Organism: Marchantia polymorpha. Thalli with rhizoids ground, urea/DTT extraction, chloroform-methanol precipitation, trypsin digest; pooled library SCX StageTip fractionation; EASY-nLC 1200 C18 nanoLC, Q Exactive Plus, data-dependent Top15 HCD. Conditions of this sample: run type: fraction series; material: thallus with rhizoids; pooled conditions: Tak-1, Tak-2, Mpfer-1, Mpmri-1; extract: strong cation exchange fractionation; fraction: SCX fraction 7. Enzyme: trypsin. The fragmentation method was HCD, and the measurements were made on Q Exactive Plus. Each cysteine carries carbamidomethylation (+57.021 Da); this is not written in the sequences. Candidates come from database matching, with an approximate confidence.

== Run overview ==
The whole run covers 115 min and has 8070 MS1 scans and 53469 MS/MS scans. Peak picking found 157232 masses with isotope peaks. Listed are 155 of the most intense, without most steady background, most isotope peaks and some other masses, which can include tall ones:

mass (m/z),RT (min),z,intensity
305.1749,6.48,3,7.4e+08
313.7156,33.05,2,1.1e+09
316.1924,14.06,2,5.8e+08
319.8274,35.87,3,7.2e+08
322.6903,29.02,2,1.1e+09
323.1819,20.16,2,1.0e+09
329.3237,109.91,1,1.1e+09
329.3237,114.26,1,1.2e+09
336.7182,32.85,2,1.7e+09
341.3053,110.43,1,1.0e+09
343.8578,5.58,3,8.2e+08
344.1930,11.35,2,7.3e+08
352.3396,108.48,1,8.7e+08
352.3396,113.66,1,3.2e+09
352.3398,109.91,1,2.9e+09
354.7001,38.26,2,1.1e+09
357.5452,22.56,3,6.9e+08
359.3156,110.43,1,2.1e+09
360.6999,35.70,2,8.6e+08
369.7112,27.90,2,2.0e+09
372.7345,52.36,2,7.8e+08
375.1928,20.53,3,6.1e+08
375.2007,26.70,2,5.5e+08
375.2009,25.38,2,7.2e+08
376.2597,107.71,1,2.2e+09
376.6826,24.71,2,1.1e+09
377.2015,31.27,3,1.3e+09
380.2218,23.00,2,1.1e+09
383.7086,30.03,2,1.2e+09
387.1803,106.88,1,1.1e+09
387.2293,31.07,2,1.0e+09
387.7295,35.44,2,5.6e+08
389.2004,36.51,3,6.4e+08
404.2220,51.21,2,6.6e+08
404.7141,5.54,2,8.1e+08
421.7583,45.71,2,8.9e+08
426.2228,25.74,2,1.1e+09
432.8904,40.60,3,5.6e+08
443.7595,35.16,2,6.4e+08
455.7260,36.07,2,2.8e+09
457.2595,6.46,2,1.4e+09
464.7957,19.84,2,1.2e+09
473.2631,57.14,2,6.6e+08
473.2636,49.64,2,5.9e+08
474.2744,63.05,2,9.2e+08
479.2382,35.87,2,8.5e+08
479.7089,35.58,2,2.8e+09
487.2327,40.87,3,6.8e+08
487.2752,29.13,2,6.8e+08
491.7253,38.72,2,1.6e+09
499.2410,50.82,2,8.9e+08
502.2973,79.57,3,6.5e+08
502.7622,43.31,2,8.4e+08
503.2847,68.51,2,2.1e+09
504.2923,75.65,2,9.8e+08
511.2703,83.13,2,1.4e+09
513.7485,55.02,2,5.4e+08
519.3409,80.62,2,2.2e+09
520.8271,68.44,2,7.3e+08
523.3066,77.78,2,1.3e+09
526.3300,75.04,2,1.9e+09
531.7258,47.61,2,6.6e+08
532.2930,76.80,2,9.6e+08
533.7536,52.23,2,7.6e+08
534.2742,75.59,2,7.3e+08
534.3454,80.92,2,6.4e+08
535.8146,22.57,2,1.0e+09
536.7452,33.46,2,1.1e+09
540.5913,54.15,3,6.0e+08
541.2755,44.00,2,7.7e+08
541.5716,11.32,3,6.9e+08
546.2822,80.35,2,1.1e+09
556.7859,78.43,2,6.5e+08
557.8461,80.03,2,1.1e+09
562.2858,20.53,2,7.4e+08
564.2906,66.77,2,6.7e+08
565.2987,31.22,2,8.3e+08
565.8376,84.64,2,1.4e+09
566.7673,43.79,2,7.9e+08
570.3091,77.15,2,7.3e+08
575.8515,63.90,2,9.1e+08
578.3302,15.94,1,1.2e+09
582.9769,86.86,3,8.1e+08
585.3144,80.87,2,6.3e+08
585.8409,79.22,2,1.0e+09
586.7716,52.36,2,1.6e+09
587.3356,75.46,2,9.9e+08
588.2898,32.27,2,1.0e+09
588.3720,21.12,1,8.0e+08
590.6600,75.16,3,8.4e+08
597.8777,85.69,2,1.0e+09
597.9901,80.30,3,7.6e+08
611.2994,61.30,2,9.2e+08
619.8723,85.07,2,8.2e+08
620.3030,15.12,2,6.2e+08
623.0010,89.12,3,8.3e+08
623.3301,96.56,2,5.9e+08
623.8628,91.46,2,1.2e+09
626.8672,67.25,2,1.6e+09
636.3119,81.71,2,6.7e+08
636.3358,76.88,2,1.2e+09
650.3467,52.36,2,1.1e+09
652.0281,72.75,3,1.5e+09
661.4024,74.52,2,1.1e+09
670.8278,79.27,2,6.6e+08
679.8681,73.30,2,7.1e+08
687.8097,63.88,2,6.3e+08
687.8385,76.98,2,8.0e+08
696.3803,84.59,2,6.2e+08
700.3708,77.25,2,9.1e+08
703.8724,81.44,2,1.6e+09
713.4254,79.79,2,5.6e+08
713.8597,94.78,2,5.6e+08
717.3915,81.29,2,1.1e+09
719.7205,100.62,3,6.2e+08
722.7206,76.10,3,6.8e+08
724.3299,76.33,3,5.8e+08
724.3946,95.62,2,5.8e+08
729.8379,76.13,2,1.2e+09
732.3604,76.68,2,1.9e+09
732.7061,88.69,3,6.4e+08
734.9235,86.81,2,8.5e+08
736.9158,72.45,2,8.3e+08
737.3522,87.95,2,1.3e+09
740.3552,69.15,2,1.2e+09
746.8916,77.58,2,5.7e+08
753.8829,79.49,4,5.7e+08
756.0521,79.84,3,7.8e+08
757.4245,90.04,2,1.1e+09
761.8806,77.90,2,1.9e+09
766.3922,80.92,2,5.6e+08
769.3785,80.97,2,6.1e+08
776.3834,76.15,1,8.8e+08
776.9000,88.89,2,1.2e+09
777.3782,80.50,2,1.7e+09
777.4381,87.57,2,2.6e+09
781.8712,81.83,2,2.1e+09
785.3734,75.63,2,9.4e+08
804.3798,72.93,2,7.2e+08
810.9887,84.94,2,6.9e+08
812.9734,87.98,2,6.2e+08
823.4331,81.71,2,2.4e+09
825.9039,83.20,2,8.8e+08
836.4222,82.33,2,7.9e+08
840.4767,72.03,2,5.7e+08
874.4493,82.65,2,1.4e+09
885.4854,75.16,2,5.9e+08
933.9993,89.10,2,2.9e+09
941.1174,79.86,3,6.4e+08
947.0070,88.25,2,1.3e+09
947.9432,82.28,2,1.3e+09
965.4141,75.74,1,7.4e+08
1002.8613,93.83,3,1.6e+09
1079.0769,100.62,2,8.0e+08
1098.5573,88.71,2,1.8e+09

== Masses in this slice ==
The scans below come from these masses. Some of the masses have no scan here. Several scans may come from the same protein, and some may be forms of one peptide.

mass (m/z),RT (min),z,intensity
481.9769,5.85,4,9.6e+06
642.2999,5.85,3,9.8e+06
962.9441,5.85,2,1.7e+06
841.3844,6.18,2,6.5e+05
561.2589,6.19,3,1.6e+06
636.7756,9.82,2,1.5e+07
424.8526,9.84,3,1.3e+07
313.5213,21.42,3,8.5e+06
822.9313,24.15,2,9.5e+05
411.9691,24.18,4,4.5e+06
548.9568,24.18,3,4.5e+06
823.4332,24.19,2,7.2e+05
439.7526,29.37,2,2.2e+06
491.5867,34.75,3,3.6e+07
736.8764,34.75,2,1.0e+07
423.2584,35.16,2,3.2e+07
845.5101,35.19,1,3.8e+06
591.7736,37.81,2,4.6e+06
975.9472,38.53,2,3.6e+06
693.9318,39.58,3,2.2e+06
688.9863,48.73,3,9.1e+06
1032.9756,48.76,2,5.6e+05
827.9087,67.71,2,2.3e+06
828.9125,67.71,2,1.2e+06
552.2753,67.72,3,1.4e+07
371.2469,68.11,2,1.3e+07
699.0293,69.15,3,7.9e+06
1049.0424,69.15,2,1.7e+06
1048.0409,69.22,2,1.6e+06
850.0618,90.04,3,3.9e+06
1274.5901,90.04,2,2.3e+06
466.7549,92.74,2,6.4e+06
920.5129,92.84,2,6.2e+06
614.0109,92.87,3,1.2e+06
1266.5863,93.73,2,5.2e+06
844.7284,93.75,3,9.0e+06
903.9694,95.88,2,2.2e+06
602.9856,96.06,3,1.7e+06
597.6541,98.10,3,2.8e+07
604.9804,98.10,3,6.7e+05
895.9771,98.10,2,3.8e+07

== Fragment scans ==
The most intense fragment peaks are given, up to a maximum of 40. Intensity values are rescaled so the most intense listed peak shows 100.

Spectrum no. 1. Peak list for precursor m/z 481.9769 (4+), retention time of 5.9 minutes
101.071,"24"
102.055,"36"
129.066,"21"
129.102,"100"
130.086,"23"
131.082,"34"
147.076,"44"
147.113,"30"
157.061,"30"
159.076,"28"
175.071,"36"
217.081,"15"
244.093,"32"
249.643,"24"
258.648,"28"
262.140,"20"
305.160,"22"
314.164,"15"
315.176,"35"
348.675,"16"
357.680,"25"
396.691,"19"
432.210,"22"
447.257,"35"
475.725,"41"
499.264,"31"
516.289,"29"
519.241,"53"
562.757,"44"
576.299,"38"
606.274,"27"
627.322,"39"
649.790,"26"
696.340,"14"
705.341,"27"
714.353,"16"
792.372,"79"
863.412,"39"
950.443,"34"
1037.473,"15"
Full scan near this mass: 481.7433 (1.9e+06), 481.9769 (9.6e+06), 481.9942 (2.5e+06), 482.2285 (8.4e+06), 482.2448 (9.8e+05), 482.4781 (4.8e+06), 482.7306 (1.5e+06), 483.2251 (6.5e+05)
Ion assignments: Imm-Q (101.071), Imm-E (102.055), y1-18 (129.102), y1-17 (130.086), a2 (131.082), internal-SS-28 (147.076), y1 (147.113), internal-SS-18 (157.061), b2 (159.076), internal-SS (175.071), internal-SE (217.081), y2 (262.140), b6-18^2 (305.160), b6^2 (314.164), b3 (315.176), b7-18^2 (348.675), b7^2 (357.680), y7^2 (396.691), y8^2 (432.210), y4 (447.257), y9^2 (475.725), b5 (499.264), y10^2 (519.241), y11^2 (562.757), y5 (576.299), y12^2 (606.274), b6 (627.322), y13^2 (649.790), b7-18 (696.340), y6 (705.341), b7 (714.353), y7 (792.372), y8 (863.412), y9 (950.443), y10 (1037.473)
Sequence: ASRPSQSSSSSASEEGKDK
Estimated confidence: almost certain

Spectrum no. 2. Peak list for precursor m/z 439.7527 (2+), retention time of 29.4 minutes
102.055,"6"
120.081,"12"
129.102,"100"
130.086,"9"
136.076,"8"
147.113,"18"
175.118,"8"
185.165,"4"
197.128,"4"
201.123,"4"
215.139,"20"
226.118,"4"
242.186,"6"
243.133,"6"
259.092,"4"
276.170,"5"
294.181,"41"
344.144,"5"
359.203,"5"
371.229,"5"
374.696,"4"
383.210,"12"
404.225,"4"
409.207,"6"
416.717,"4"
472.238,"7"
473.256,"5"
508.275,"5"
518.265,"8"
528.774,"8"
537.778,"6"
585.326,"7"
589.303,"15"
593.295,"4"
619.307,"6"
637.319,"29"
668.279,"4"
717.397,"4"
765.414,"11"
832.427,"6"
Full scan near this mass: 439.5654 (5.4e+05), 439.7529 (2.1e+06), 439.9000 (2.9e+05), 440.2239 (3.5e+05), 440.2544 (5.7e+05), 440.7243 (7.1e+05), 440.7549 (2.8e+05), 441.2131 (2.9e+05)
Ion assignments: Imm-E (102.055), Imm-F (120.081), y1-18 (129.102), y1-17 (130.086), y1 (147.113), b2 (242.186), y2-18 (276.170), y2 (294.181), internal-EVD (344.144), b3 (371.229), y6-17^2 (374.696), y6^2 (383.210), y3 (409.207), internal-KEVD (472.238), y4 (508.275), b5 (585.326), y5-18 (619.307), y5 (637.319), y6 (765.414)
Sequence: LKEVDFK
Estimated confidence: almost certain

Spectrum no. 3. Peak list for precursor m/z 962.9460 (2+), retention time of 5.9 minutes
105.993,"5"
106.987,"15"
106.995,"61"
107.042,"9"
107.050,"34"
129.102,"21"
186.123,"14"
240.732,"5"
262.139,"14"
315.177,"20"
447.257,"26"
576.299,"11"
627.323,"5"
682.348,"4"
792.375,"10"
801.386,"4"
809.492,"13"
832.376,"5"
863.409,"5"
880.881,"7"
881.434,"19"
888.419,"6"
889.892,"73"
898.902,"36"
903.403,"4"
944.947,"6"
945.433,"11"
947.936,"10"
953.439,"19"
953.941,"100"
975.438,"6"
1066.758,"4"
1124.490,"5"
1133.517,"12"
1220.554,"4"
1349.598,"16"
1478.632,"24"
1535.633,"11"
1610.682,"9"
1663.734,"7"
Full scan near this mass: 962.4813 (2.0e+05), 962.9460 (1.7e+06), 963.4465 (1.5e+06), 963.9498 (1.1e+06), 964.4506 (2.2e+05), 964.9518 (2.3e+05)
Same neutral mass as scan 1, at another charge and at about the same time. Recurring here: scan 1's b3, b6, y2, y4, y5, y7 and y8.
Ion assignments: y1-18 (129.102), internal-GK (186.123), y2 (262.139), b3 (315.177), y4 (447.257), y5 (576.299), b6 (627.323), y7 (792.375), b8 (801.386), b17^2 (832.376), y8 (863.409), b18-18^2 (880.881), b9 (888.419), b18^2 (889.892), precursor-18^2 (953.941), b10 (975.438), y11 (1124.490), b12 (1133.517), b13 (1220.554), b14 (1349.598), b15 (1478.632), b16 (1535.633), b17 (1663.734)
Sequence: ASRPSQSSSSSASEEGKDK
Estimated confidence: almost certain

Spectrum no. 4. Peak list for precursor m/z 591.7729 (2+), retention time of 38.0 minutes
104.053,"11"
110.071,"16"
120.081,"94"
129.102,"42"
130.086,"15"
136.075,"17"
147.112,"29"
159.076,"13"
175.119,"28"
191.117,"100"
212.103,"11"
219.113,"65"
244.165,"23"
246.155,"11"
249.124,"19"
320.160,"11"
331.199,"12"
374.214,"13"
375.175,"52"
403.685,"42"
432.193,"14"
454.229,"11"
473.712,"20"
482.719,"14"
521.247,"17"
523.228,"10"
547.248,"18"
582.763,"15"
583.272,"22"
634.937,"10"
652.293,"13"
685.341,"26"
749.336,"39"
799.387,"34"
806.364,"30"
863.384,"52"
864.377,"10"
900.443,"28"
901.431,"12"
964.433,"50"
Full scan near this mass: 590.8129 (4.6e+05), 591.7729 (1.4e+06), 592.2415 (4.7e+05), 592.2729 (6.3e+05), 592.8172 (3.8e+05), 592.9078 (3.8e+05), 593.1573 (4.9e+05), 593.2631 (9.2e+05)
Ion assignments: Imm-M (104.053), Imm-F (120.081), internal-TG (159.076), y1 (175.119), a2 (191.117), internal-GGP (212.103), b2 (219.113), y2 (246.155), internal-FT (249.124), b3 (320.160), y3 (374.214), y6^2 (375.175), y7^2 (403.685), y8^2 (432.193), y9-18^2 (473.712), y9^2 (482.719), y4 (521.247), y10-18^2 (547.248), precursor-18^2 (582.763), y5 (652.293), y6-64 (685.341), y6 (749.336), y8-64 (799.387), y7 (806.364), y8 (863.384), y9 (964.433)
Sequence: AFTGGPMM(ox)QAR
Estimated confidence: highly likely
Alternative assignments: AFTGGPM(ox)MQAR [less likely]
The fragments leave the site open.

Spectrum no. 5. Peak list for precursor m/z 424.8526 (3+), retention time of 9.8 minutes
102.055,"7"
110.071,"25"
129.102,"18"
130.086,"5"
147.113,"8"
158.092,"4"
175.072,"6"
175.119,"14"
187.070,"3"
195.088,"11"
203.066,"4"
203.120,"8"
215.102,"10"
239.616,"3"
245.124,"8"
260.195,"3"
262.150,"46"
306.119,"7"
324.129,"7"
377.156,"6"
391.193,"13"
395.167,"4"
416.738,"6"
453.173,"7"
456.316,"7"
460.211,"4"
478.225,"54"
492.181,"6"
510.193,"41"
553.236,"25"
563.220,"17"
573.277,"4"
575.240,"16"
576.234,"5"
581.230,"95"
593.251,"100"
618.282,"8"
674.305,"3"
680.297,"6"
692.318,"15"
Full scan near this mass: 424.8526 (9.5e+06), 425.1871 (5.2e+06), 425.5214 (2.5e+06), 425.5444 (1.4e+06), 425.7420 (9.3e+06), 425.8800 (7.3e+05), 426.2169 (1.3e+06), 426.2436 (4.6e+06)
Ion assignments: Imm-E (102.055), Imm-H (110.071), y1-17 (158.092), internal-DS-28 (175.072), y1 (175.119), internal-GE (187.070), b2 (195.088), internal-DS (203.066), internal-VD (215.102), y4^2 (239.616), y2-17 (245.124), y2 (262.150), b3-18 (306.119), b3 (324.129), y3 (391.193), b4 (453.173), y4-18 (460.211), y4 (478.225), b5-18 (492.181), b5 (510.193), a6 (553.236), b6-18 (563.220), y5-18 (575.240), b6 (581.230), y5 (593.251), y6-18 (674.305), b7 (680.297), y6 (692.318)
Sequence: HGEEGAVDSESR
Estimated confidence: almost certain

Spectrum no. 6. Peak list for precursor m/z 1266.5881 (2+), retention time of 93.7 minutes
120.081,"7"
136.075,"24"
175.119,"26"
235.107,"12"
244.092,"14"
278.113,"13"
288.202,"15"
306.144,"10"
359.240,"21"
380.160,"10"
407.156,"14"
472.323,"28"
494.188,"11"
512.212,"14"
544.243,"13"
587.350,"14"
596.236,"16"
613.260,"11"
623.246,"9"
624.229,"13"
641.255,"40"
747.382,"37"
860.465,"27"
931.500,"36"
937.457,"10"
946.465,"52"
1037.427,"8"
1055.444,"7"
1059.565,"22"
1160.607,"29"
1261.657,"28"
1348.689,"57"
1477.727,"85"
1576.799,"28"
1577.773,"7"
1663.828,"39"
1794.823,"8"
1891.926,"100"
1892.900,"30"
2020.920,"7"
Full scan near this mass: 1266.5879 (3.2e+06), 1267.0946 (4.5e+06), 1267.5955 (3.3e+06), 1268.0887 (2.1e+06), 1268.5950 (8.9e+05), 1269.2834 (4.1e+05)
Ion assignments: Imm-F (120.081), Imm-Y (136.075), y1 (175.119), b2 (235.107), internal-NE (244.092), internal-YN (278.113), y2 (288.202), y3 (359.240), b3-18 (380.160), internal-YNE (407.156), y4 (472.323), internal-SYNE (494.188), b4 (512.212), internal-PMSVE (544.243), y5 (587.350), a5 (613.260), b5-18 (623.246), b5-17 (624.229), b5 (641.255), y6 (747.382), y7 (860.465), y8 (931.500), y17-18^2 (937.457), y17^2 (946.465), b9 (1055.444), y9 (1059.565), y10 (1160.607), y11 (1261.657), y12 (1348.689), y13 (1477.727), y14 (1576.799), y15 (1663.828), y17 (1891.926)
Sequence: FSYNEPMSVESTTQALCDLALR
Estimated confidence: almost certain

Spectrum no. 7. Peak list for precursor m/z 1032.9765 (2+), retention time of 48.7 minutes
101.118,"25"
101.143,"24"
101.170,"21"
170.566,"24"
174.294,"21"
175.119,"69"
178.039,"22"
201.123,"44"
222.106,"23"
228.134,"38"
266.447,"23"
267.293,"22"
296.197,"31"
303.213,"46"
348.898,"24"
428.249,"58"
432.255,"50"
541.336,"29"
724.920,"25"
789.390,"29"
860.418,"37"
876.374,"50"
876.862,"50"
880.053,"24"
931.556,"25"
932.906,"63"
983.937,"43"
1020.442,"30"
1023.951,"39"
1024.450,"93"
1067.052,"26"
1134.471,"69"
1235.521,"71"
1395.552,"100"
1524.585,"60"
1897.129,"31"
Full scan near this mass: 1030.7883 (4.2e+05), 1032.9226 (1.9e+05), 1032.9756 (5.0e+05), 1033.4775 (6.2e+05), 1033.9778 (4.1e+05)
Ion assignments: y1 (175.119), b2 (201.123), internal-IN (228.134), b3-18 (296.197), y2 (303.213), b4 (428.249), y3 (432.255), b5 (541.336), y6 (789.390), y7 (860.418), y14^2 (876.374), y15^2 (932.906), y8 (1020.442), precursor-17^2 (1024.450)
Sequence: VTINLECTNCAQNDEKR
Estimated confidence: almost certain

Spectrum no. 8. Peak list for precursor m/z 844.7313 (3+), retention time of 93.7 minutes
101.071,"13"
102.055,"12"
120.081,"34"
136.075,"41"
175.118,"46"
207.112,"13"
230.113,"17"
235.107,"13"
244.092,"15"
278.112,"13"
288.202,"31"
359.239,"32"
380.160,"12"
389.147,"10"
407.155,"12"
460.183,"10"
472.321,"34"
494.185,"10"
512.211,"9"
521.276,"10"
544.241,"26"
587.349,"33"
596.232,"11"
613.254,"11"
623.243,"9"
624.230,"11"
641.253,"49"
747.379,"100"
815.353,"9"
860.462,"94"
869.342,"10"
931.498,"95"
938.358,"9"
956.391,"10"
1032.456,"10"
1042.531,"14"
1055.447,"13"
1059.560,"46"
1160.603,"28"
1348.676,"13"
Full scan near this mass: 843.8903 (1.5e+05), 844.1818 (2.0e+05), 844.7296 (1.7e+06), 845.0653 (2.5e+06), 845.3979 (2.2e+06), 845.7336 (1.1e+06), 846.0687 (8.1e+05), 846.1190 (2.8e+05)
Same neutral mass as scan 6, in a different charge state and at about the same time. Recurring here: scan 6's y4, y5, y6, y7, y8, y9, y10 and y12.
Ion assignments: Imm-Q (101.071), Imm-E (102.055), Imm-F (120.081), Imm-Y (136.075), y1 (175.118), a2 (207.112), internal-TQ (230.113), b2 (235.107), internal-NE (244.092), internal-YN (278.112), y2 (288.202), y3 (359.239), b3-18 (380.160), internal-LCD (389.147), internal-YNE (407.155), internal-ALCD (460.183), y4 (472.321), internal-SYNE (494.185), b4 (512.211), y9-18^2 (521.276), internal-PMSVE (544.241), y5 (587.349), b5-18 (623.243), b5-17 (624.230), b5 (641.253), y6 (747.379), y7 (860.462), b7 (869.342), y8 (931.498), y9-17 (1042.531), b9 (1055.447), y9 (1059.560), y10 (1160.603), y12 (1348.676)
Sequence: FSYNEPMSVESTTQALCDLALR
Estimated confidence: almost certain

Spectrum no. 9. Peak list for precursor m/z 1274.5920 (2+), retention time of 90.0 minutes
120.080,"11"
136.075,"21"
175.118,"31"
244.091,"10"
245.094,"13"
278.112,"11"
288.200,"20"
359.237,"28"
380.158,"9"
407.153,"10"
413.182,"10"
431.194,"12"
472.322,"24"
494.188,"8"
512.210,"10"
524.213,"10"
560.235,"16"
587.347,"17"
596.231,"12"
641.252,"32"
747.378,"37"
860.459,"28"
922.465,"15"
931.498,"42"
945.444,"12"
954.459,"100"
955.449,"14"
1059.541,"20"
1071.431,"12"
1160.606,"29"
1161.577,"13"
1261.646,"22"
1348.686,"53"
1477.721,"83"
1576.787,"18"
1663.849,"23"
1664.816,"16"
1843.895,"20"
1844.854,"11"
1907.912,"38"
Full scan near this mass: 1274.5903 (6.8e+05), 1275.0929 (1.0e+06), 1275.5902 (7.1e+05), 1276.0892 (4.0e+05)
Relative to scan 8, the neutral mass is about 16.00 Da heavier. Shared peaks include scan 8's y4, y5, y6, y7, y8, y9, y10 and y12. Shifted by that mass: scan 8's b9 to 1071.431.
Ion assignments: Imm-F (120.080), Imm-Y (136.075), y1 (175.118), internal-NE (244.091), internal-PM(ox) (245.094), internal-YN (278.112), y2 (288.200), y3 (359.237), b3-18 (380.158), internal-YNE (407.153), internal-PM(ox)SV (431.194), y4 (472.322), internal-SYNE (494.188), b4 (512.210), internal-PM(ox)SVE (560.235), y5 (587.347), b5 (641.252), y6 (747.378), y7 (860.459), y8 (931.498), y17-18^2 (945.444), y17^2 (954.459), y9 (1059.541), b9 (1071.431), y10 (1160.606), y11 (1261.646), y12 (1348.686), y13 (1477.721), y14 (1576.787), y17 (1907.912)
Sequence: FSYNEPM(ox)SVESTTQALCDLALR
Estimated confidence: almost certain

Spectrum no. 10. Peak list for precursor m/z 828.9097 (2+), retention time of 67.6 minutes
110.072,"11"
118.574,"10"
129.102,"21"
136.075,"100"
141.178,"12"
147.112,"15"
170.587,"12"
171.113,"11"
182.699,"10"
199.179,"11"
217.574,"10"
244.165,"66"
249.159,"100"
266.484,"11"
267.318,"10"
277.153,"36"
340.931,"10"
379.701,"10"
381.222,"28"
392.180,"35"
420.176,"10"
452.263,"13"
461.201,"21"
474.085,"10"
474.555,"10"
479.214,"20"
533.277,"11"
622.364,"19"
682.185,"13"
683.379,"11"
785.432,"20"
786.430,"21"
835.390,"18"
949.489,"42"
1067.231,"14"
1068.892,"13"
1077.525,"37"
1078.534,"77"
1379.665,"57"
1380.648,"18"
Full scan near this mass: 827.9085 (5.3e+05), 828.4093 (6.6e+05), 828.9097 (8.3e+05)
Ion assignments: Imm-H (110.072), y1-18 (129.102), Imm-Y (136.075), y1 (147.112), internal-AV (171.113), y2 (244.165), a2 (249.159), b2 (277.153), y3 (381.222), b3 (392.180), y4 (452.263), b4-18 (461.201), b4 (479.214), y6 (622.364), y7 (785.432), y7+i (786.430), y9 (1077.525), y9+i (1078.534)
Sequence: YLDSVEYYAVAHPK as its M+2 isotope
Estimated confidence: almost certain

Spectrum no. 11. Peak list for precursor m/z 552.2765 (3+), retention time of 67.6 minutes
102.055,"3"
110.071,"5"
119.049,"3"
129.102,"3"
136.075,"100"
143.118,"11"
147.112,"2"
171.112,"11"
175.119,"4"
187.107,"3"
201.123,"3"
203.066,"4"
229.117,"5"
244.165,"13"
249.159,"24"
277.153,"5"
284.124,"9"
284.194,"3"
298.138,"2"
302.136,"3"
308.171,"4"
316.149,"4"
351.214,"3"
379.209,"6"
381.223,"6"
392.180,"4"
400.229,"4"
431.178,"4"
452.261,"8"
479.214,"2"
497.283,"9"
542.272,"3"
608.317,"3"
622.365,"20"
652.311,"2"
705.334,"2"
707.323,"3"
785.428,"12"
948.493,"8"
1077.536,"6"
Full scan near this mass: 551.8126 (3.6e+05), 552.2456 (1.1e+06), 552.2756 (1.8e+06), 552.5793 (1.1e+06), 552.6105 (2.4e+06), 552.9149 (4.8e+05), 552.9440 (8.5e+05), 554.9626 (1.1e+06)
Ion assignments: Imm-E (102.055), Imm-H (110.071), y1-18 (129.102), Imm-Y (136.075), internal-AV-28 (143.118), y1 (147.112), internal-AV (171.112), internal-SV (187.107), internal-LD-28 (201.123), internal-DS (203.066), internal-LD (229.117), y2 (244.165), a2 (249.159), b2 (277.153), internal-DSV-18 (284.124), internal-LDS-18 (298.138), internal-DSV (302.136), internal-VAH (308.171), internal-LDS (316.149), internal-AVAH (379.209), y3 (381.223), b3 (392.180), internal-DSVE (431.178), y4 (452.261), b4 (479.214), y6 (622.365), b6 (707.323), y7 (785.428), y8 (948.493), y9 (1077.536)
Sequence: YLDSVEYYAVAHPK
Estimated confidence: almost certain

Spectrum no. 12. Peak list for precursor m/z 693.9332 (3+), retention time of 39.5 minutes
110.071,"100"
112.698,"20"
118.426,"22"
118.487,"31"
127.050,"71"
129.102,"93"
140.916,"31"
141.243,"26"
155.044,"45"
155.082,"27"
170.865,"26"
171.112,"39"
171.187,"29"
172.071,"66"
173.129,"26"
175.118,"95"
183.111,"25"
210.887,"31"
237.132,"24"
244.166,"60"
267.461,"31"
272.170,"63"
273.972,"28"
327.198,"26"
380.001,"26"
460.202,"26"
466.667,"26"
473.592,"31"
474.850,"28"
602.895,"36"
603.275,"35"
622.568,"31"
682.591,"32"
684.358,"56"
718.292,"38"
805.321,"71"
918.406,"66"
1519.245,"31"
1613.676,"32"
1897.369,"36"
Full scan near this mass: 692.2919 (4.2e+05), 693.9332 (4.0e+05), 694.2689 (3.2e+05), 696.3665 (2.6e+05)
Ion assignments: -
Sequence: not identified

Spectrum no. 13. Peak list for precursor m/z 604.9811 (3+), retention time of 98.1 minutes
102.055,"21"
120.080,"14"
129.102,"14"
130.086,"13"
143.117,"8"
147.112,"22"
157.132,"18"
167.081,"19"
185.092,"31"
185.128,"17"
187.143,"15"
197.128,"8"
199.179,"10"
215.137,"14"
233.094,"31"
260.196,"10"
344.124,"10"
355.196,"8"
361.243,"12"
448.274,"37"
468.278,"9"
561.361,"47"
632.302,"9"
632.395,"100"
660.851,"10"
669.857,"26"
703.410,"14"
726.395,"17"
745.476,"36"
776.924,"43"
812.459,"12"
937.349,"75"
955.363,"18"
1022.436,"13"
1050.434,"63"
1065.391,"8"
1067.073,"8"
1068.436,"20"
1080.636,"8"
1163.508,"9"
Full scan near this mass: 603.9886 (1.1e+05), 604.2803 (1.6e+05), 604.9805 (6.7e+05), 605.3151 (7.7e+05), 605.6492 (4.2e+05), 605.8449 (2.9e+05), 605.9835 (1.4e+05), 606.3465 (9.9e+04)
Ion assignments: a1 (102.055), y1-18 (129.102), y1-17 (130.086), y1 (147.112), internal-LA-28 (157.132), internal-LA (185.128), internal-TL-28 (187.143), internal-TL-18 (197.128), internal-TL (215.137), a2 (233.094), y2 (260.196), b3-18 (344.124), y3 (361.243), y4 (448.274), y5 (561.361), y6 (632.395), y12-18^2 (660.851), y12^2 (669.857), y13^2 (726.395), y7 (745.476), y14^2 (776.924), b8-18 (937.349), b8 (955.363), b9-18 (1050.434), b9 (1068.436), y10 (1080.636), b10-18 (1163.508)
Sequence: EMTLEEAELLALSTLK plus a sodium ion in place of a proton (+21.982 Da), site not determined
Estimated confidence: highly likely

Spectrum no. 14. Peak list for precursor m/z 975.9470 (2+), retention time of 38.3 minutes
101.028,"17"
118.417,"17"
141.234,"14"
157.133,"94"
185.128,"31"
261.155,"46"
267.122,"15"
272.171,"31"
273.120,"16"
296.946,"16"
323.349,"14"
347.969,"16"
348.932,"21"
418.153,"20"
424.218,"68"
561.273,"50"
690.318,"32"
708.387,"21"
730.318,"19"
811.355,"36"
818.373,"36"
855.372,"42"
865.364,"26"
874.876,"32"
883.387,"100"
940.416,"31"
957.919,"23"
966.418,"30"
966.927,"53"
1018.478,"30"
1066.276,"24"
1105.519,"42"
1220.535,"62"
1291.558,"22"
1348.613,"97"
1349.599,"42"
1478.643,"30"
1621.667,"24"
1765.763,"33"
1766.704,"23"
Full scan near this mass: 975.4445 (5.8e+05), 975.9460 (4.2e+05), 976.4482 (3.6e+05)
Ion assignments: a2 (157.133), b2 (185.128), y2 (261.155), y3 (424.218), y4 (561.273), y5 (690.318), y13-18^2 (730.318), y15^2 (811.355), y6 (818.373), y17-17^2 (874.876), y17^2 (883.387), precursor-17^2 (966.927), y8 (1018.478), y9 (1105.519), y10 (1220.535), y12 (1348.613), y17 (1765.763)
Sequence: AIGSGSEGADSSLQEHYNK as its M+1 isotope
Estimated confidence: almost certain

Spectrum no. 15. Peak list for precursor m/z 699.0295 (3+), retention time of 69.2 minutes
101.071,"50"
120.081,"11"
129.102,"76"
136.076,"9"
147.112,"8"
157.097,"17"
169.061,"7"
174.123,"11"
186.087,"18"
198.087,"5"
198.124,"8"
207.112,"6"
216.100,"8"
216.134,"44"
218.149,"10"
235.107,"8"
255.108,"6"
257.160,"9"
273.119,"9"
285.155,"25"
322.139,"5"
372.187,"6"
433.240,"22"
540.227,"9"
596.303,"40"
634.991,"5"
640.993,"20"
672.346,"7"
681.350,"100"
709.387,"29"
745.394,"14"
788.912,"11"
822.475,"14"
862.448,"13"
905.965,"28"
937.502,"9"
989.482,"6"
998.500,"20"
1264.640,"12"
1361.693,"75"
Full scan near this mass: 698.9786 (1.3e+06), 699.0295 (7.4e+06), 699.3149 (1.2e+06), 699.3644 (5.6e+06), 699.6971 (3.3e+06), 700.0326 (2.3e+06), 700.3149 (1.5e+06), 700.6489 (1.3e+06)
Ion assignments: Imm-Q (101.071), Imm-F (120.081), a2 (129.102), Imm-Y (136.076), y1 (147.112), b2 (157.097), internal-GQ (186.087), internal-SK-18 (198.124), internal-SF-28 (207.112), internal-SK (216.134), y2 (218.149), internal-SF (235.107), internal-GQS-18 (255.108), a3 (257.160), internal-GQS (273.119), b3 (285.155), internal-SFS (322.139), b4 (372.187), y4 (433.240), internal-PPTED (540.227), y5 (596.303), y12-18^2 (672.346), y12^2 (681.350), y6 (709.387), y13^2 (745.394), y14^2 (788.912), y7 (822.475), y15^2 (862.448), y16^2 (905.965), y8 (937.502), y18^2 (998.500), y11 (1264.640), y12 (1361.693)
Sequence: VGQSFSKPPTEDLLYSQAK
Estimated confidence: almost certain

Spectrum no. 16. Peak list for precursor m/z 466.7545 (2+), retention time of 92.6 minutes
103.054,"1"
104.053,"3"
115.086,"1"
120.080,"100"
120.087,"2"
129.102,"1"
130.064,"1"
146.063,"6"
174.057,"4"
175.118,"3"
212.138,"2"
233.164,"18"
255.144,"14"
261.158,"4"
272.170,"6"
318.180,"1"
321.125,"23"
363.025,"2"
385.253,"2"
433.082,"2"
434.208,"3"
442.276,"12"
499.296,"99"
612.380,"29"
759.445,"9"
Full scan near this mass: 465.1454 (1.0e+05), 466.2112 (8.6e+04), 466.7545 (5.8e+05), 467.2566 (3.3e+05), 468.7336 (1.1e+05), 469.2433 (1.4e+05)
Ion assignments: Imm-M (104.053), Imm-F (120.080), a1 (146.063), b1 (174.057), y1 (175.118), internal-FL-28 (233.164), y2-17 (255.144), internal-FL (261.158), y2 (272.170), internal-FLG (318.180), b2 (321.125), y3 (385.253), b3 (434.208), y4 (442.276), y5 (499.296), y6 (612.380), y7 (759.445)
Sequence: (ac)-MFLGGLPR
Estimated confidence: almost certain

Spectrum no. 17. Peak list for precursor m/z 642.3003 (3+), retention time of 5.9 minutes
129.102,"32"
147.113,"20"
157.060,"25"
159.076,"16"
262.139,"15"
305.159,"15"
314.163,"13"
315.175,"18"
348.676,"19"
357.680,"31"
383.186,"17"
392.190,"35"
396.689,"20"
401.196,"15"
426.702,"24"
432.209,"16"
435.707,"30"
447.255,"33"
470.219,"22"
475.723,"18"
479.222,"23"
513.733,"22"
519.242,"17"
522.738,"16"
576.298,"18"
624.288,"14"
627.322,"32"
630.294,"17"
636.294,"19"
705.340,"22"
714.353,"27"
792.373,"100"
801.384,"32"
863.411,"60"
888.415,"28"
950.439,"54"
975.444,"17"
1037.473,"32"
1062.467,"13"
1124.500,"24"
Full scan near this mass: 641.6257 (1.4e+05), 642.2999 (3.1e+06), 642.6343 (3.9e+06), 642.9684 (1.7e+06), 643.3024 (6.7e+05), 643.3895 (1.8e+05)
Same neutral mass as scan 1, at another charge and at about the same time. The peaks in common include scan 1's y7, y7^2, y8, y8^2, y9, y9^2, y10 and y10^2.
Ion assignments: y1-18 (129.102), y1 (147.113), b2 (159.076), y2 (262.139), b6-18^2 (305.159), b6^2 (314.163), b3 (315.175), b7-18^2 (348.676), b7^2 (357.680), b8-18^2 (392.190), y7^2 (396.689), b8^2 (401.196), y8^2 (432.209), b9-18^2 (435.707), y4 (447.255), y9^2 (475.723), b10-18^2 (479.222), y10^2 (519.242), b11-18^2 (522.738), y5 (576.298), b6 (627.322), precursor-18^3 (636.294), y6 (705.340), b7 (714.353), y7 (792.373), b8 (801.384), y8 (863.411), b9 (888.415), y9 (950.439), b10 (975.444), y10 (1037.473), b11 (1062.467), y11 (1124.500)
Sequence: ASRPSQSSSSSASEEGKDK
Estimated confidence: almost certain

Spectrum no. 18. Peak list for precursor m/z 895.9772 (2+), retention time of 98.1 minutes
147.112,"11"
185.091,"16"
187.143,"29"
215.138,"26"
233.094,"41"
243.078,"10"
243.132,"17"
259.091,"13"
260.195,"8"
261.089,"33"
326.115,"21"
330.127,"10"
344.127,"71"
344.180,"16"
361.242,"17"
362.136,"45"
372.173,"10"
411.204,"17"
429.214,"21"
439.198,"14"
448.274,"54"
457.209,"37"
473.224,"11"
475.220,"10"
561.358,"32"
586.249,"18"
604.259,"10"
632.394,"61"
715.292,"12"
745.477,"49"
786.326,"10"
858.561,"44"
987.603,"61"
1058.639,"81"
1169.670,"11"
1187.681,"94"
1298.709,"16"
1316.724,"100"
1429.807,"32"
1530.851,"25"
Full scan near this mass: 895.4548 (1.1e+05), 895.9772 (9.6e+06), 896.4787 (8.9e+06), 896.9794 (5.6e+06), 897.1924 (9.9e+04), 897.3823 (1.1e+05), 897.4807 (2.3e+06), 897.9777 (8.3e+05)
Relative to scan 13, the neutral mass is about 21.98 Da lighter. The peaks in common include scan 13's y1, y2, y3, y4, y5, y6 and y7. Moved by the same mass: scan 13's y10 to 1058.639.
Ion assignments: y1 (147.112), internal-TL-28 (187.143), internal-TL (215.138), a2 (233.094), b2-18 (243.078), internal-LE (243.132), internal-EE (259.091), y2 (260.195), b2 (261.089), internal-EEA (330.127), b3-18 (344.127), internal-TLE (344.180), y3 (361.242), b3 (362.136), internal-LEE (372.173), y4 (448.274), b4-18 (457.209), internal-TLEE (473.224), b4 (475.220), y5 (561.358), b5-18 (586.249), b5 (604.259), y6 (632.394), b6-18 (715.292), y7 (745.477), b7-18 (786.326), y8 (858.561), y9 (987.603), y10 (1058.639), y11-18 (1169.670), y11 (1187.681), y12-18 (1298.709), y12 (1316.724), y13 (1429.807), y14 (1530.851)
Sequence: EMTLEEAELLALSTLK
Estimated confidence: almost certain

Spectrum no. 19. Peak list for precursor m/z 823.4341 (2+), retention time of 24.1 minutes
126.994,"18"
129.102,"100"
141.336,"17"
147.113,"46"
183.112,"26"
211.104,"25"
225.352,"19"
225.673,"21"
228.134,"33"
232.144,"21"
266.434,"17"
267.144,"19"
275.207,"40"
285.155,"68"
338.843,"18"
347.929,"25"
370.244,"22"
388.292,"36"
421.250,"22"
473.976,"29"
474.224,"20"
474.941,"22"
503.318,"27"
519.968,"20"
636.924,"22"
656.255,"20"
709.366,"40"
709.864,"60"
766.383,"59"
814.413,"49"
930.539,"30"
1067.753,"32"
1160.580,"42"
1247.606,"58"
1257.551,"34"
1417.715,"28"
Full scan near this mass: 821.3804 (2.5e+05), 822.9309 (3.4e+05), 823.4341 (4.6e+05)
Ion assignments: y1-18 (129.102), y1 (147.113), b2-17 (211.104), b2 (228.134), b3-18 (267.144), y2 (275.207), b3 (285.155), y3 (388.292), y4 (503.318), y13^2 (709.366), y13^2+i (709.864), y14^2 (766.383), precursor-17^2 (814.413), y8 (930.539), y10 (1160.580), y11 (1247.606), b12 (1257.551), y13 (1417.715)
Sequence: LNGLSDDGQNKDIKK as its M+1 isotope
Estimated confidence: almost certain

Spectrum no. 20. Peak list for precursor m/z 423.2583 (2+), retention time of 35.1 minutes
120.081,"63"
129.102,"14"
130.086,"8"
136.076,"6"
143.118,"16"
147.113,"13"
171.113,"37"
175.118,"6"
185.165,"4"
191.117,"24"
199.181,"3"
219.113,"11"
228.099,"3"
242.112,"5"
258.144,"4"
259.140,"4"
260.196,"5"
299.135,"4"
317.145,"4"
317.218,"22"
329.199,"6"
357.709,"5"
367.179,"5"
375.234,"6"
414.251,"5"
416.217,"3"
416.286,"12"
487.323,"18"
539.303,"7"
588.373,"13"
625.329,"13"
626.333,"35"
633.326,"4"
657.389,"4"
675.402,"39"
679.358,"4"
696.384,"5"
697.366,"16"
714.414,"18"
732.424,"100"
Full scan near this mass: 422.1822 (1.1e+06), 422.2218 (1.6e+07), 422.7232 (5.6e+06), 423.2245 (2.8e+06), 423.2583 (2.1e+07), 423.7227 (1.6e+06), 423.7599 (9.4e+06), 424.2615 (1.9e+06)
Ion assignments: y1-18 (129.102), y1-17 (130.086), a2 (143.118), y1 (147.113), b2 (171.113), b3 (258.144), y2 (260.196), internal-GSTA (317.145), y3 (317.218), y7-18^2 (329.199), y8-18^2 (357.709), precursor-18^2 (414.251), y4 (416.286), y5 (487.323), y6 (588.373), y7-18 (657.389), y7 (675.402), y8-18 (714.414), y8 (732.424)
Sequence: LGSTAVGLK
Estimated confidence: almost certain

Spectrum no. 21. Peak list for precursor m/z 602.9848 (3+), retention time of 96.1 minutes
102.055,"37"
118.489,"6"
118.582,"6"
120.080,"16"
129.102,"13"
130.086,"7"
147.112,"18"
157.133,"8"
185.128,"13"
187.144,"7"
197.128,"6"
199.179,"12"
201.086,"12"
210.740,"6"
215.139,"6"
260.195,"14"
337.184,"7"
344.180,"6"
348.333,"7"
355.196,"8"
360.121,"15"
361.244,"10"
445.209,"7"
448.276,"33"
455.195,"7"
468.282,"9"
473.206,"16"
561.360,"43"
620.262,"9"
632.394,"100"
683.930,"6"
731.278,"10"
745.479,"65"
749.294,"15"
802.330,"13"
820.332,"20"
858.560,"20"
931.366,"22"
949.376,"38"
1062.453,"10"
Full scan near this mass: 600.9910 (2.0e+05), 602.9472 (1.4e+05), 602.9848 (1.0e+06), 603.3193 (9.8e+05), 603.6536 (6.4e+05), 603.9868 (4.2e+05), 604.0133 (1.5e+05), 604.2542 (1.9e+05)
Relative to scan 18, this peptide measures about 15.99 Da heavier. The peaks in common include that scan's y1, y2, y3, y4, y5, y6, y7 and y8. Shifted by that mass: scan 18's b5 to 620.262.
Ion assignments: a1 (102.055), y1-18 (129.102), y1-17 (130.086), y1 (147.112), internal-LA-28 (157.133), internal-LA (185.128), internal-TL-28 (187.144), internal-TL-18 (197.128), internal-EA (201.086), internal-TL (215.139), y2 (260.195), internal-TLE (344.180), b3-18 (360.121), y3 (361.244), y4 (448.276), b4-18 (473.206), y5 (561.360), b5 (620.262), y6 (632.394), b6-18 (731.278), y7 (745.479), b6 (749.294), b7-18 (802.330), b7 (820.332), y8 (858.560), b8-18 (931.366), b8 (949.376), b9 (1062.453)
Sequence: EM(ox)TLEEAELLALSTLK
Estimated confidence: almost certain

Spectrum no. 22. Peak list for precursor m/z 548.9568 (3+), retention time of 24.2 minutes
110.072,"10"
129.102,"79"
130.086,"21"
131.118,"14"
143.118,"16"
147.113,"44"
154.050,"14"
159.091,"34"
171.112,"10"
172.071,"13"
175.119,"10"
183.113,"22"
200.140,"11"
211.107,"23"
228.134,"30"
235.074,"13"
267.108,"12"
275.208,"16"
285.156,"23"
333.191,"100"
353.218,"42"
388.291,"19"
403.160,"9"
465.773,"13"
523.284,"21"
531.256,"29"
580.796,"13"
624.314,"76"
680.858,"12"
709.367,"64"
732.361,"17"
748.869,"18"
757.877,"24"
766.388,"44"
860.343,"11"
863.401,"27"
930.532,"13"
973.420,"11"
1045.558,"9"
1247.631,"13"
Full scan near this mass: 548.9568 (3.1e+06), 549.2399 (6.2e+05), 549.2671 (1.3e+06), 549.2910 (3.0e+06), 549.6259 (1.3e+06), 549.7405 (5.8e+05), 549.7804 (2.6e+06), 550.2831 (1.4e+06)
Ion assignments: y1-18 (129.102), y1-17 (130.086), internal-GL-28 (143.118), y1 (147.113), internal-GL (171.112), internal-NG (172.071), a2 (200.140), b2-17 (211.107), b2 (228.134), y2 (275.208), b3 (285.156), y3 (388.291), y8^2 (465.773), y9^2 (523.284), y10^2 (580.796), y11^2 (624.314), y12^2 (680.858), y13^2 (709.367), y14-17^2 (757.877), y14^2 (766.388), y8 (930.532), y9 (1045.558), y11 (1247.631)
Sequence: LNGLSDDGQNKDIKK
Estimated confidence: almost certain

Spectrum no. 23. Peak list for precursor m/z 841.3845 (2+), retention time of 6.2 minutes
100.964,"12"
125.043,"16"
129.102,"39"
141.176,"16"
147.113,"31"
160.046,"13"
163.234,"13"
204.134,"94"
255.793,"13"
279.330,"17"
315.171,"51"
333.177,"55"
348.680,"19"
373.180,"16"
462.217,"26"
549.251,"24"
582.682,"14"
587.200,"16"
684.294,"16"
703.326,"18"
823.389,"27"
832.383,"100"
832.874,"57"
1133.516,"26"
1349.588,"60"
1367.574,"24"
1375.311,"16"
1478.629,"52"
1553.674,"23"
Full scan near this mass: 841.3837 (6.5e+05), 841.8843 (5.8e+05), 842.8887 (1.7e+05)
Against scan 3, the neutral mass is about 243.12 Da lighter. Shared peaks include that scan's b12, b14 and b15. Shifted by that mass: scan 3's y4 to 204.134 (y2 here), y5 to 333.177 (y3 here), y7 to 549.251 (y5 here).
Ion assignments: y1-18 (129.102), y1 (147.113), y2 (204.134), y3-18 (315.171), y3 (333.177), y4 (462.217), y5 (549.251), y14^2 (684.294), precursor-18^2 (832.383), precursor-17^2 (832.874), b12 (1133.516), b14 (1349.588), y14 (1367.574), b15 (1478.629)
Sequence: ASRPSQSSSSSASEEGK
Estimated confidence: highly likely

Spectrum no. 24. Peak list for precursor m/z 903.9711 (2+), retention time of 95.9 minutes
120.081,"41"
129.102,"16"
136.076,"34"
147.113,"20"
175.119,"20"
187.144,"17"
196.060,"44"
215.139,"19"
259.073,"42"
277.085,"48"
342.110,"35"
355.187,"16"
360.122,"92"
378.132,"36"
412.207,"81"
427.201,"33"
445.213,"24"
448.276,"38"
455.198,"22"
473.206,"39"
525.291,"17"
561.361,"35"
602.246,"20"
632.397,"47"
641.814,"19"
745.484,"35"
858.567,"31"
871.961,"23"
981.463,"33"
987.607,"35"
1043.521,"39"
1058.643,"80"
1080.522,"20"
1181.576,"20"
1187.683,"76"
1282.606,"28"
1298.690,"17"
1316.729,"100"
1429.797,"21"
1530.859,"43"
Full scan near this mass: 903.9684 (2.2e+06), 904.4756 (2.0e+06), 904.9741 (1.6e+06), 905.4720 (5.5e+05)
The same neutral mass as scan 21, at another charge and at about the same time. Shared peaks include that scan's y1, y4, y5, y6, y7 and y8.
Ion assignments: y1-18 (129.102), y1 (147.113), internal-TL-28 (187.144), internal-TL (215.139), b2-18 (259.073), b2 (277.085), b3-18 (360.122), b3 (378.132), y4 (448.276), b4-18 (473.206), y5 (561.361), b5-18 (602.246), y6 (632.397), y7 (745.484), y8 (858.567), y9 (987.607), y10 (1058.643), y11 (1187.683), y12 (1316.729), y14 (1530.859)
Sequence: EM(ox)TLEEAELLALSTLK
Estimated confidence: almost certain

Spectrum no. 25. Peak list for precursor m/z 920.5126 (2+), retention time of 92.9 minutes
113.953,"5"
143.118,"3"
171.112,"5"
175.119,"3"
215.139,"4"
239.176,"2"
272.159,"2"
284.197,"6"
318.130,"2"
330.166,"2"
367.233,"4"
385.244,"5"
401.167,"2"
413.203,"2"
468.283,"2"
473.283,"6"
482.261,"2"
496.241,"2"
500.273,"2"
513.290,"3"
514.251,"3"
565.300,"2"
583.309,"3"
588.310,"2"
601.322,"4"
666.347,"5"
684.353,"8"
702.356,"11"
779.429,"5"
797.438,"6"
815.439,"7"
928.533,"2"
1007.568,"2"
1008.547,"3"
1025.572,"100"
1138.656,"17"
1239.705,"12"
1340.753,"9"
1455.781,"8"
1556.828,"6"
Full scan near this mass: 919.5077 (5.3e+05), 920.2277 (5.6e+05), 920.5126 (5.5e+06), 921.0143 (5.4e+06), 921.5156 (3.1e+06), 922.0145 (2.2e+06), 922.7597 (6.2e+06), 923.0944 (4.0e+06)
Ion assignments: a2 (143.118), b2 (171.112), y1 (175.119), internal-LT (215.139), b3 (284.197), internal-TDT (318.130), internal-LTD (330.166), b4-18 (367.233), b4 (385.244), y4 (473.283), b5-18 (482.261), b5 (500.273), y9^2 (513.290), b6-18 (583.309), y5 (588.310), b6 (601.322), b7-18 (684.353), b8-18 (797.438), b10-18 (1007.568), y9-17 (1008.547), y11 (1239.705), y12 (1340.753), y13 (1455.781), y14 (1556.828)
Sequence: GLLTDTTLPLLNDNALR
Estimated confidence: almost certain

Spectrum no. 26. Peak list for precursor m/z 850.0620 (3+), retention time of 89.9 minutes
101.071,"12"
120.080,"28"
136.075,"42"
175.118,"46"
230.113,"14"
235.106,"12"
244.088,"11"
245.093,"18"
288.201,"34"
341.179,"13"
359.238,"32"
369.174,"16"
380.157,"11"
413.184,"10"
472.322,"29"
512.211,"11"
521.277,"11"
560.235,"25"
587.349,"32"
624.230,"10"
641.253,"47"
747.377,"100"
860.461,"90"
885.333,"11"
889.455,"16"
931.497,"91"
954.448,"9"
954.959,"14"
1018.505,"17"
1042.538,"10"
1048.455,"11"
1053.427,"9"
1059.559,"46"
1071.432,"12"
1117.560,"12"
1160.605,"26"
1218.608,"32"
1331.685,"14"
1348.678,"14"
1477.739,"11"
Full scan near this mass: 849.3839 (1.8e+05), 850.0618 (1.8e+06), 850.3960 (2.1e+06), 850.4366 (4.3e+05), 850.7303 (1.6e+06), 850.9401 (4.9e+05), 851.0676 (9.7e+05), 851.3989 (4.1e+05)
The same neutral mass as scan 9, at another charge and at about the same time. The peaks in common include scan 9's y4, y5, y6, y7, y8, y9, y10 and y12.
Ion assignments: Imm-Q (101.071), Imm-F (120.080), Imm-Y (136.075), y1 (175.118), internal-TQ (230.113), b2 (235.106), internal-PM(ox) (245.093), y2 (288.201), y3 (359.238), b3-18 (380.157), y4 (472.322), b4 (512.211), y9-18^2 (521.277), internal-PM(ox)SVE (560.235), y5 (587.349), b5-17 (624.230), b5 (641.253), y6 (747.377), y7 (860.461), b7 (885.333), y8 (931.497), y9-17 (1042.538), b9-18 (1053.427), y9 (1059.559), b9 (1071.432), y10 (1160.605), y12 (1348.678)
Sequence: FSYNEPM(ox)SVESTTQALCDLALR
Estimated confidence: almost certain

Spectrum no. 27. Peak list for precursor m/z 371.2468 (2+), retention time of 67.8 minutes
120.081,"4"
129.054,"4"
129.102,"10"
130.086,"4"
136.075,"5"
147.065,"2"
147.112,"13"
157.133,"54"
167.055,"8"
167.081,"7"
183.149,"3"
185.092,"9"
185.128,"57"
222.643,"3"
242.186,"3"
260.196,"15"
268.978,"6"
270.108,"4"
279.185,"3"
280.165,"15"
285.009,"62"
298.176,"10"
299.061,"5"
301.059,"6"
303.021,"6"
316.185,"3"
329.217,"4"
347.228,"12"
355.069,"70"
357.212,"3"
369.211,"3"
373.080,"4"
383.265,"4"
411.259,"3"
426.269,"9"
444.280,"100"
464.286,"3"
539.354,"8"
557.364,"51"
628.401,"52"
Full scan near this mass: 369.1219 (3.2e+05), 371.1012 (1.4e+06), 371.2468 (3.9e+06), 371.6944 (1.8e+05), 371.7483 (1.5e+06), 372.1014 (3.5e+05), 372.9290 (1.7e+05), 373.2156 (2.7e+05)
Ion assignments: y1-18 (129.102), y1-17 (130.086), y1 (147.112), a2 (157.133), internal-PS-18 (167.081), internal-PS (185.092), b2 (185.128), y4^2 (222.643), y2-18 (242.186), y2 (260.196), y5^2 (279.185), internal-IPS-18 (280.165), internal-IPS (298.176), y3-18 (329.217), y3 (347.228), internal-AIPS (369.211), internal-IPSI (411.259), y4-18 (426.269), y4 (444.280), b5-18 (464.286), y5-18 (539.354), y5 (557.364), y6 (628.401)
Sequence: LAIPSIK
Estimated confidence: about even
Alternative assignments: LALPSLK [about even]
The sequence fits with Ile and with Leu.

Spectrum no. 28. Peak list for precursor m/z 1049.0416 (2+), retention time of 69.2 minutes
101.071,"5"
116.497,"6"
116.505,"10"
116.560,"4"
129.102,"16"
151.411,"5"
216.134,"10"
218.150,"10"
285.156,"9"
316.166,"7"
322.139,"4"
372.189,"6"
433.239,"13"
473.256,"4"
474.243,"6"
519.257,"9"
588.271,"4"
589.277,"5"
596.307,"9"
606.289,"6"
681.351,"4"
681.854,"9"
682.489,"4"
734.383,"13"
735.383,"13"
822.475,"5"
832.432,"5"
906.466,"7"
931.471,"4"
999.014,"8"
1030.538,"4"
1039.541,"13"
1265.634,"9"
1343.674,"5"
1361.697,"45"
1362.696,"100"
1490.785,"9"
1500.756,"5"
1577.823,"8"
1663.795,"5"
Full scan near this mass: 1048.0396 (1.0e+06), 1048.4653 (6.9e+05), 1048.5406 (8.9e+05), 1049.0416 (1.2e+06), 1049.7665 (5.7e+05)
Ion assignments: Imm-Q (101.071), a2 (129.102), y2 (218.150), b3 (285.156), internal-SFS (322.139), b4 (372.189), y4 (433.239), b5 (519.257), y5 (596.307), b6 (606.289), y12^2 (681.351), y12^2+i (681.854), b7 (734.383), b7+i (735.383), y7 (822.475), y12 (1361.697), y12+i (1362.696)
Sequence: VGQSFSKPPTEDLLYSQAK as its M+2 isotope
Estimated confidence: almost certain

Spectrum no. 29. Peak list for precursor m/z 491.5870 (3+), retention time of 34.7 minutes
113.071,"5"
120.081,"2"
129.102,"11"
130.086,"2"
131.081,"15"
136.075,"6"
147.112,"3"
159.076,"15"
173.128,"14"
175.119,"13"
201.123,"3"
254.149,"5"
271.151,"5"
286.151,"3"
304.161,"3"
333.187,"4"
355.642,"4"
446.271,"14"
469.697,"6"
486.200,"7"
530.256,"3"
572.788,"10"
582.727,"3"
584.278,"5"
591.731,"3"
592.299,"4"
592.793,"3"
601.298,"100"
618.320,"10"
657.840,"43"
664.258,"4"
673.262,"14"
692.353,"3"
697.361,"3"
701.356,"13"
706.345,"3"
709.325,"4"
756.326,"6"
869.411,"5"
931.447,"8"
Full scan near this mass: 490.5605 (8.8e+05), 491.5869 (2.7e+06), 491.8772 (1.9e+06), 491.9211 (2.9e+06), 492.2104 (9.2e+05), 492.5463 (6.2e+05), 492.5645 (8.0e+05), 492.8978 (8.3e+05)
Ion assignments: a2 (131.081), b2 (159.076), internal-SL-28 (173.128), y1 (175.119), internal-SL (201.123), b3-18 (254.149), internal-GGR (271.151), y3 (333.187), y4 (446.271), y11^2 (572.788), y12^2 (601.298), y6 (618.320), y13^2 (657.840), y14-18^2 (692.353), y14^2 (701.356), y9 (931.447)
Sequence: ASLGGRPTDGDLASR
Estimated confidence: almost certain

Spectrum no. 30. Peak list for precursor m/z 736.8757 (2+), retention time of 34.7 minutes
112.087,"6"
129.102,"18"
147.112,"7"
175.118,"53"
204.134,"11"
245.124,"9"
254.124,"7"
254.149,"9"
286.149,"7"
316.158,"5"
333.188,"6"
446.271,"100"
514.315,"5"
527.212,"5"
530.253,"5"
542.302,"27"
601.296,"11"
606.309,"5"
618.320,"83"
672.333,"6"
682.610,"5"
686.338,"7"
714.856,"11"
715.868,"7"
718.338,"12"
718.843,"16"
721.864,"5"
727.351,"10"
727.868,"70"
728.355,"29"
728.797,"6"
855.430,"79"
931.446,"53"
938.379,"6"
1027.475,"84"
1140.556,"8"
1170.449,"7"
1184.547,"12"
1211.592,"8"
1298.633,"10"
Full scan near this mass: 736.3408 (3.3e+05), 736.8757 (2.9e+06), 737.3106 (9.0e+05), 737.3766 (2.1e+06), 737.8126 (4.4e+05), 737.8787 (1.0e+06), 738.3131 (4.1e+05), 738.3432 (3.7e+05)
The same neutral mass as scan 29, in a different charge state and at about the same time. The peaks in common include scan 29's y1, y3, y4, y6, y9 and y12^2.
Ion assignments: Imm-R-17 (112.087), y1 (175.118), y2-17 (245.124), b3-18 (254.149), y3-17 (316.158), y3 (333.188), y4 (446.271), b6 (542.302), y12^2 (601.296), b13^2 (606.309), y6 (618.320), precursor-18^2 (727.868), precursor-17^2 (728.355), b9 (855.430), y9 (931.446), b11 (1027.475), b12 (1140.556), b13 (1211.592), b14 (1298.633)
Sequence: ASLGGRPTDGDLASR
Estimated confidence: almost certain

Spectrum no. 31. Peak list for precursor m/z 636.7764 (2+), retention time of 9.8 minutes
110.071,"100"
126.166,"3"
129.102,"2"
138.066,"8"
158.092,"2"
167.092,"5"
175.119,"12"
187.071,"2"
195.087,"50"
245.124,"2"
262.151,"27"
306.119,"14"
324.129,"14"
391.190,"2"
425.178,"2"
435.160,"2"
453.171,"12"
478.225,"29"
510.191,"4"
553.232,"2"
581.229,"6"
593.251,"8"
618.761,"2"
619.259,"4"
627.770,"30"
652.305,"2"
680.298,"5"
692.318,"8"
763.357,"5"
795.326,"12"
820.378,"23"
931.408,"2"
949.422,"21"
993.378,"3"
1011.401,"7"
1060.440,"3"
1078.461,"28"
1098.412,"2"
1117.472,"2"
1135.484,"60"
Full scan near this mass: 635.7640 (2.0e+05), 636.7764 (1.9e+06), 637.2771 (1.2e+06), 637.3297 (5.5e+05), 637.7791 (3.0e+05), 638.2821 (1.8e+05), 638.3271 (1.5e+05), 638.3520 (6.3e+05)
The same neutral mass as scan 5, at another charge and at about the same time. The peaks in common include that scan's b6, b7, y1, y2, y3, y4, y5 and y6.
Ion assignments: Imm-H (110.071), y1-17 (158.092), a2 (167.092), y1 (175.119), internal-GE (187.071), b2 (195.087), y2-17 (245.124), y2 (262.151), b3-18 (306.119), b3 (324.129), y3 (391.190), a4 (425.178), b4-18 (435.160), b4 (453.171), y4 (478.225), b5 (510.191), a6 (553.232), b6 (581.229), y5 (593.251), precursor-18^2 (627.770), a7 (652.305), b7 (680.298), y6 (692.318), y7 (763.357), b8 (795.326), y8 (820.378), y9-18 (931.408), y9 (949.422), b10 (1011.401), y10 (1078.461), y11-18 (1117.472), y11 (1135.484)
Sequence: HGEEGAVDSESR
Estimated confidence: almost certain

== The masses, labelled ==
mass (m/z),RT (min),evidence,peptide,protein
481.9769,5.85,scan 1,ASRPSQSSSSSASEEGKDK,TPX2 C-terminal domain-containing protein (A0A176VI50)
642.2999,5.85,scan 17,ASRPSQSSSSSASEEGKDK,TPX2 C-terminal domain-containing protein (A0A176VI50)
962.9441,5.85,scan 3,ASRPSQSSSSSASEEGKDK,TPX2 C-terminal domain-containing protein (A0A176VI50)
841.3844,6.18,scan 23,ASRPSQSSSSSASEEGK,TPX2 C-terminal domain-containing protein (A0A176VI50)
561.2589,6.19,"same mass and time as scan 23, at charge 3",ASRPSQSSSSSASEEGK,TPX2 C-terminal domain-containing protein (A0A176VI50)
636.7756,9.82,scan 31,HGEEGAVDSESR,TPX2 C-terminal domain-containing protein (A0A176VI50)
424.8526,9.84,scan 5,HGEEGAVDSESR,TPX2 C-terminal domain-containing protein (A0A176VI50)
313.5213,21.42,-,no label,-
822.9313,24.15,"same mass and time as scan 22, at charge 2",LNGLSDDGQNKDIKK,TPX2 C-terminal domain-containing protein (A0A176VI50)
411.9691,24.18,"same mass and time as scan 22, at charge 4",LNGLSDDGQNKDIKK,TPX2 C-terminal domain-containing protein (A0A176VI50)
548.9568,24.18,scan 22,LNGLSDDGQNKDIKK,TPX2 C-terminal domain-containing protein (A0A176VI50)
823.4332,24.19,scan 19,LNGLSDDGQNKDIKK as its M+1 isotope,TPX2 C-terminal domain-containing protein (A0A176VI50)
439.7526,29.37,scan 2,LKEVDFK,SAM domain-containing protein (A0A176W5G7)
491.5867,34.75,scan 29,ASLGGRPTDGDLASR,TPX2 C-terminal domain-containing protein (A0A176VI50)
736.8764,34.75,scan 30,ASLGGRPTDGDLASR,TPX2 C-terminal domain-containing protein (A0A176VI50)
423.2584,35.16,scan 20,LGSTAVGLK,Proteasome subunit alpha type (A0A176W2E7)
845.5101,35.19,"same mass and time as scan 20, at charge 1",LGSTAVGLK,Proteasome subunit alpha type (A0A176W2E7)
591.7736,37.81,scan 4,AFTGGPMM(ox)QAR (site uncertain),SAM domain-containing protein (A0A176W5G7)
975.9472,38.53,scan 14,AIGSGSEGADSSLQEHYNK as its M+1 isotope,Proteasome subunit alpha type (A0A176W2E7)
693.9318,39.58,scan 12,no label,-
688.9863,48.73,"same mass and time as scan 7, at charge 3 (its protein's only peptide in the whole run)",VTINLECTNCAQNDEKR,rpl33 (rests on one peptide)
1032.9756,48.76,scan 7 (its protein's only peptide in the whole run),VTINLECTNCAQNDEKR,rpl33 (rests on one peptide)
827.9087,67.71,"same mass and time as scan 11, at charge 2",YLDSVEYYAVAHPK,Uncharacterized protein (A0A176W4Z1)
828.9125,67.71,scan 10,YLDSVEYYAVAHPK as its M+2 isotope,Uncharacterized protein (A0A176W4Z1)
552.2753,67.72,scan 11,YLDSVEYYAVAHPK,Uncharacterized protein (A0A176W4Z1)
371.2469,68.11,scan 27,LAIPSIK (I or L uncertain),TPX2 C-terminal domain-containing protein (A0A176VI50)
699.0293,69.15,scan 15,VGQSFSKPPTEDLLYSQAK,SAM domain-containing protein (A0A176W5G7)
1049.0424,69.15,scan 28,VGQSFSKPPTEDLLYSQAK as its M+2 isotope,SAM domain-containing protein (A0A176W5G7)
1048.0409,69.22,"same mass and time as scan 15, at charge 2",VGQSFSKPPTEDLLYSQAK,SAM domain-containing protein (A0A176W5G7)
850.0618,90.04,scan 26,FSYNEPM(ox)SVESTTQALCDLALR,Proteasome subunit alpha type (A0A176W2E7)
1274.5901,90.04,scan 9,FSYNEPM(ox)SVESTTQALCDLALR,Proteasome subunit alpha type (A0A176W2E7)
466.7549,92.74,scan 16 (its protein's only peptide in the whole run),(ac)-MFLGGLPR,Mitochondrial import receptor subunit TOM6 homolog (A0AAF6ANW9) (rests on one peptide)
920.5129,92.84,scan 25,GLLTDTTLPLLNDNALR,SAM domain-containing protein (A0A176W5G7)
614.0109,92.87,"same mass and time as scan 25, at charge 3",GLLTDTTLPLLNDNALR,SAM domain-containing protein (A0A176W5G7)
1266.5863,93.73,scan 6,FSYNEPMSVESTTQALCDLALR,Proteasome subunit alpha type (A0A176W2E7)
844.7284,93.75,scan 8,FSYNEPMSVESTTQALCDLALR,Proteasome subunit alpha type (A0A176W2E7)
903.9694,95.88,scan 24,EM(ox)TLEEAELLALSTLK,Proteasome subunit alpha type (A0A176W2E7)
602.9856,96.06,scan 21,EM(ox)TLEEAELLALSTLK,Proteasome subunit alpha type (A0A176W2E7)
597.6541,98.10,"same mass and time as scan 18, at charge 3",EMTLEEAELLALSTLK,Proteasome subunit alpha type (A0A176W2E7)
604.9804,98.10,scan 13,"EMTLEEAELLALSTLK, carrying a sodium ion in place of a proton (+21.982 Da) at an undetermined site",Proteasome subunit alpha type (A0A176W2E7)
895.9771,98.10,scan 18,EMTLEEAELLALSTLK,Proteasome subunit alpha type (A0A176W2E7)

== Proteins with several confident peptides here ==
- Scans 1, 3, 5, 17, 19, 22, 23, 27, 29, 30 and 31: 6 peptides of TPX2 C-terminal domain-containing protein (AXG93_517s1340, A0A176VI50). These scans cover residues 205-216, 248-269, 450-464 and 571-589 of its 636 residues.
- Scans 2, 4, 15, 25 and 28: 4 peptides of SAM domain-containing protein (AXG93_223s1130, A0A176W5G7). These scans cover residues 24-30, 93-103, 175-193 and 211-227 of its 278 residues.
- Scans 6, 8, 9, 13, 14, 18, 20, 21, 24 and 26: 4 peptides of Proteasome subunit alpha type (AXG93_473s1150, A0A176W2E7). These scans cover residues 33-41, 101-122 and 167-201 of its 249 residues.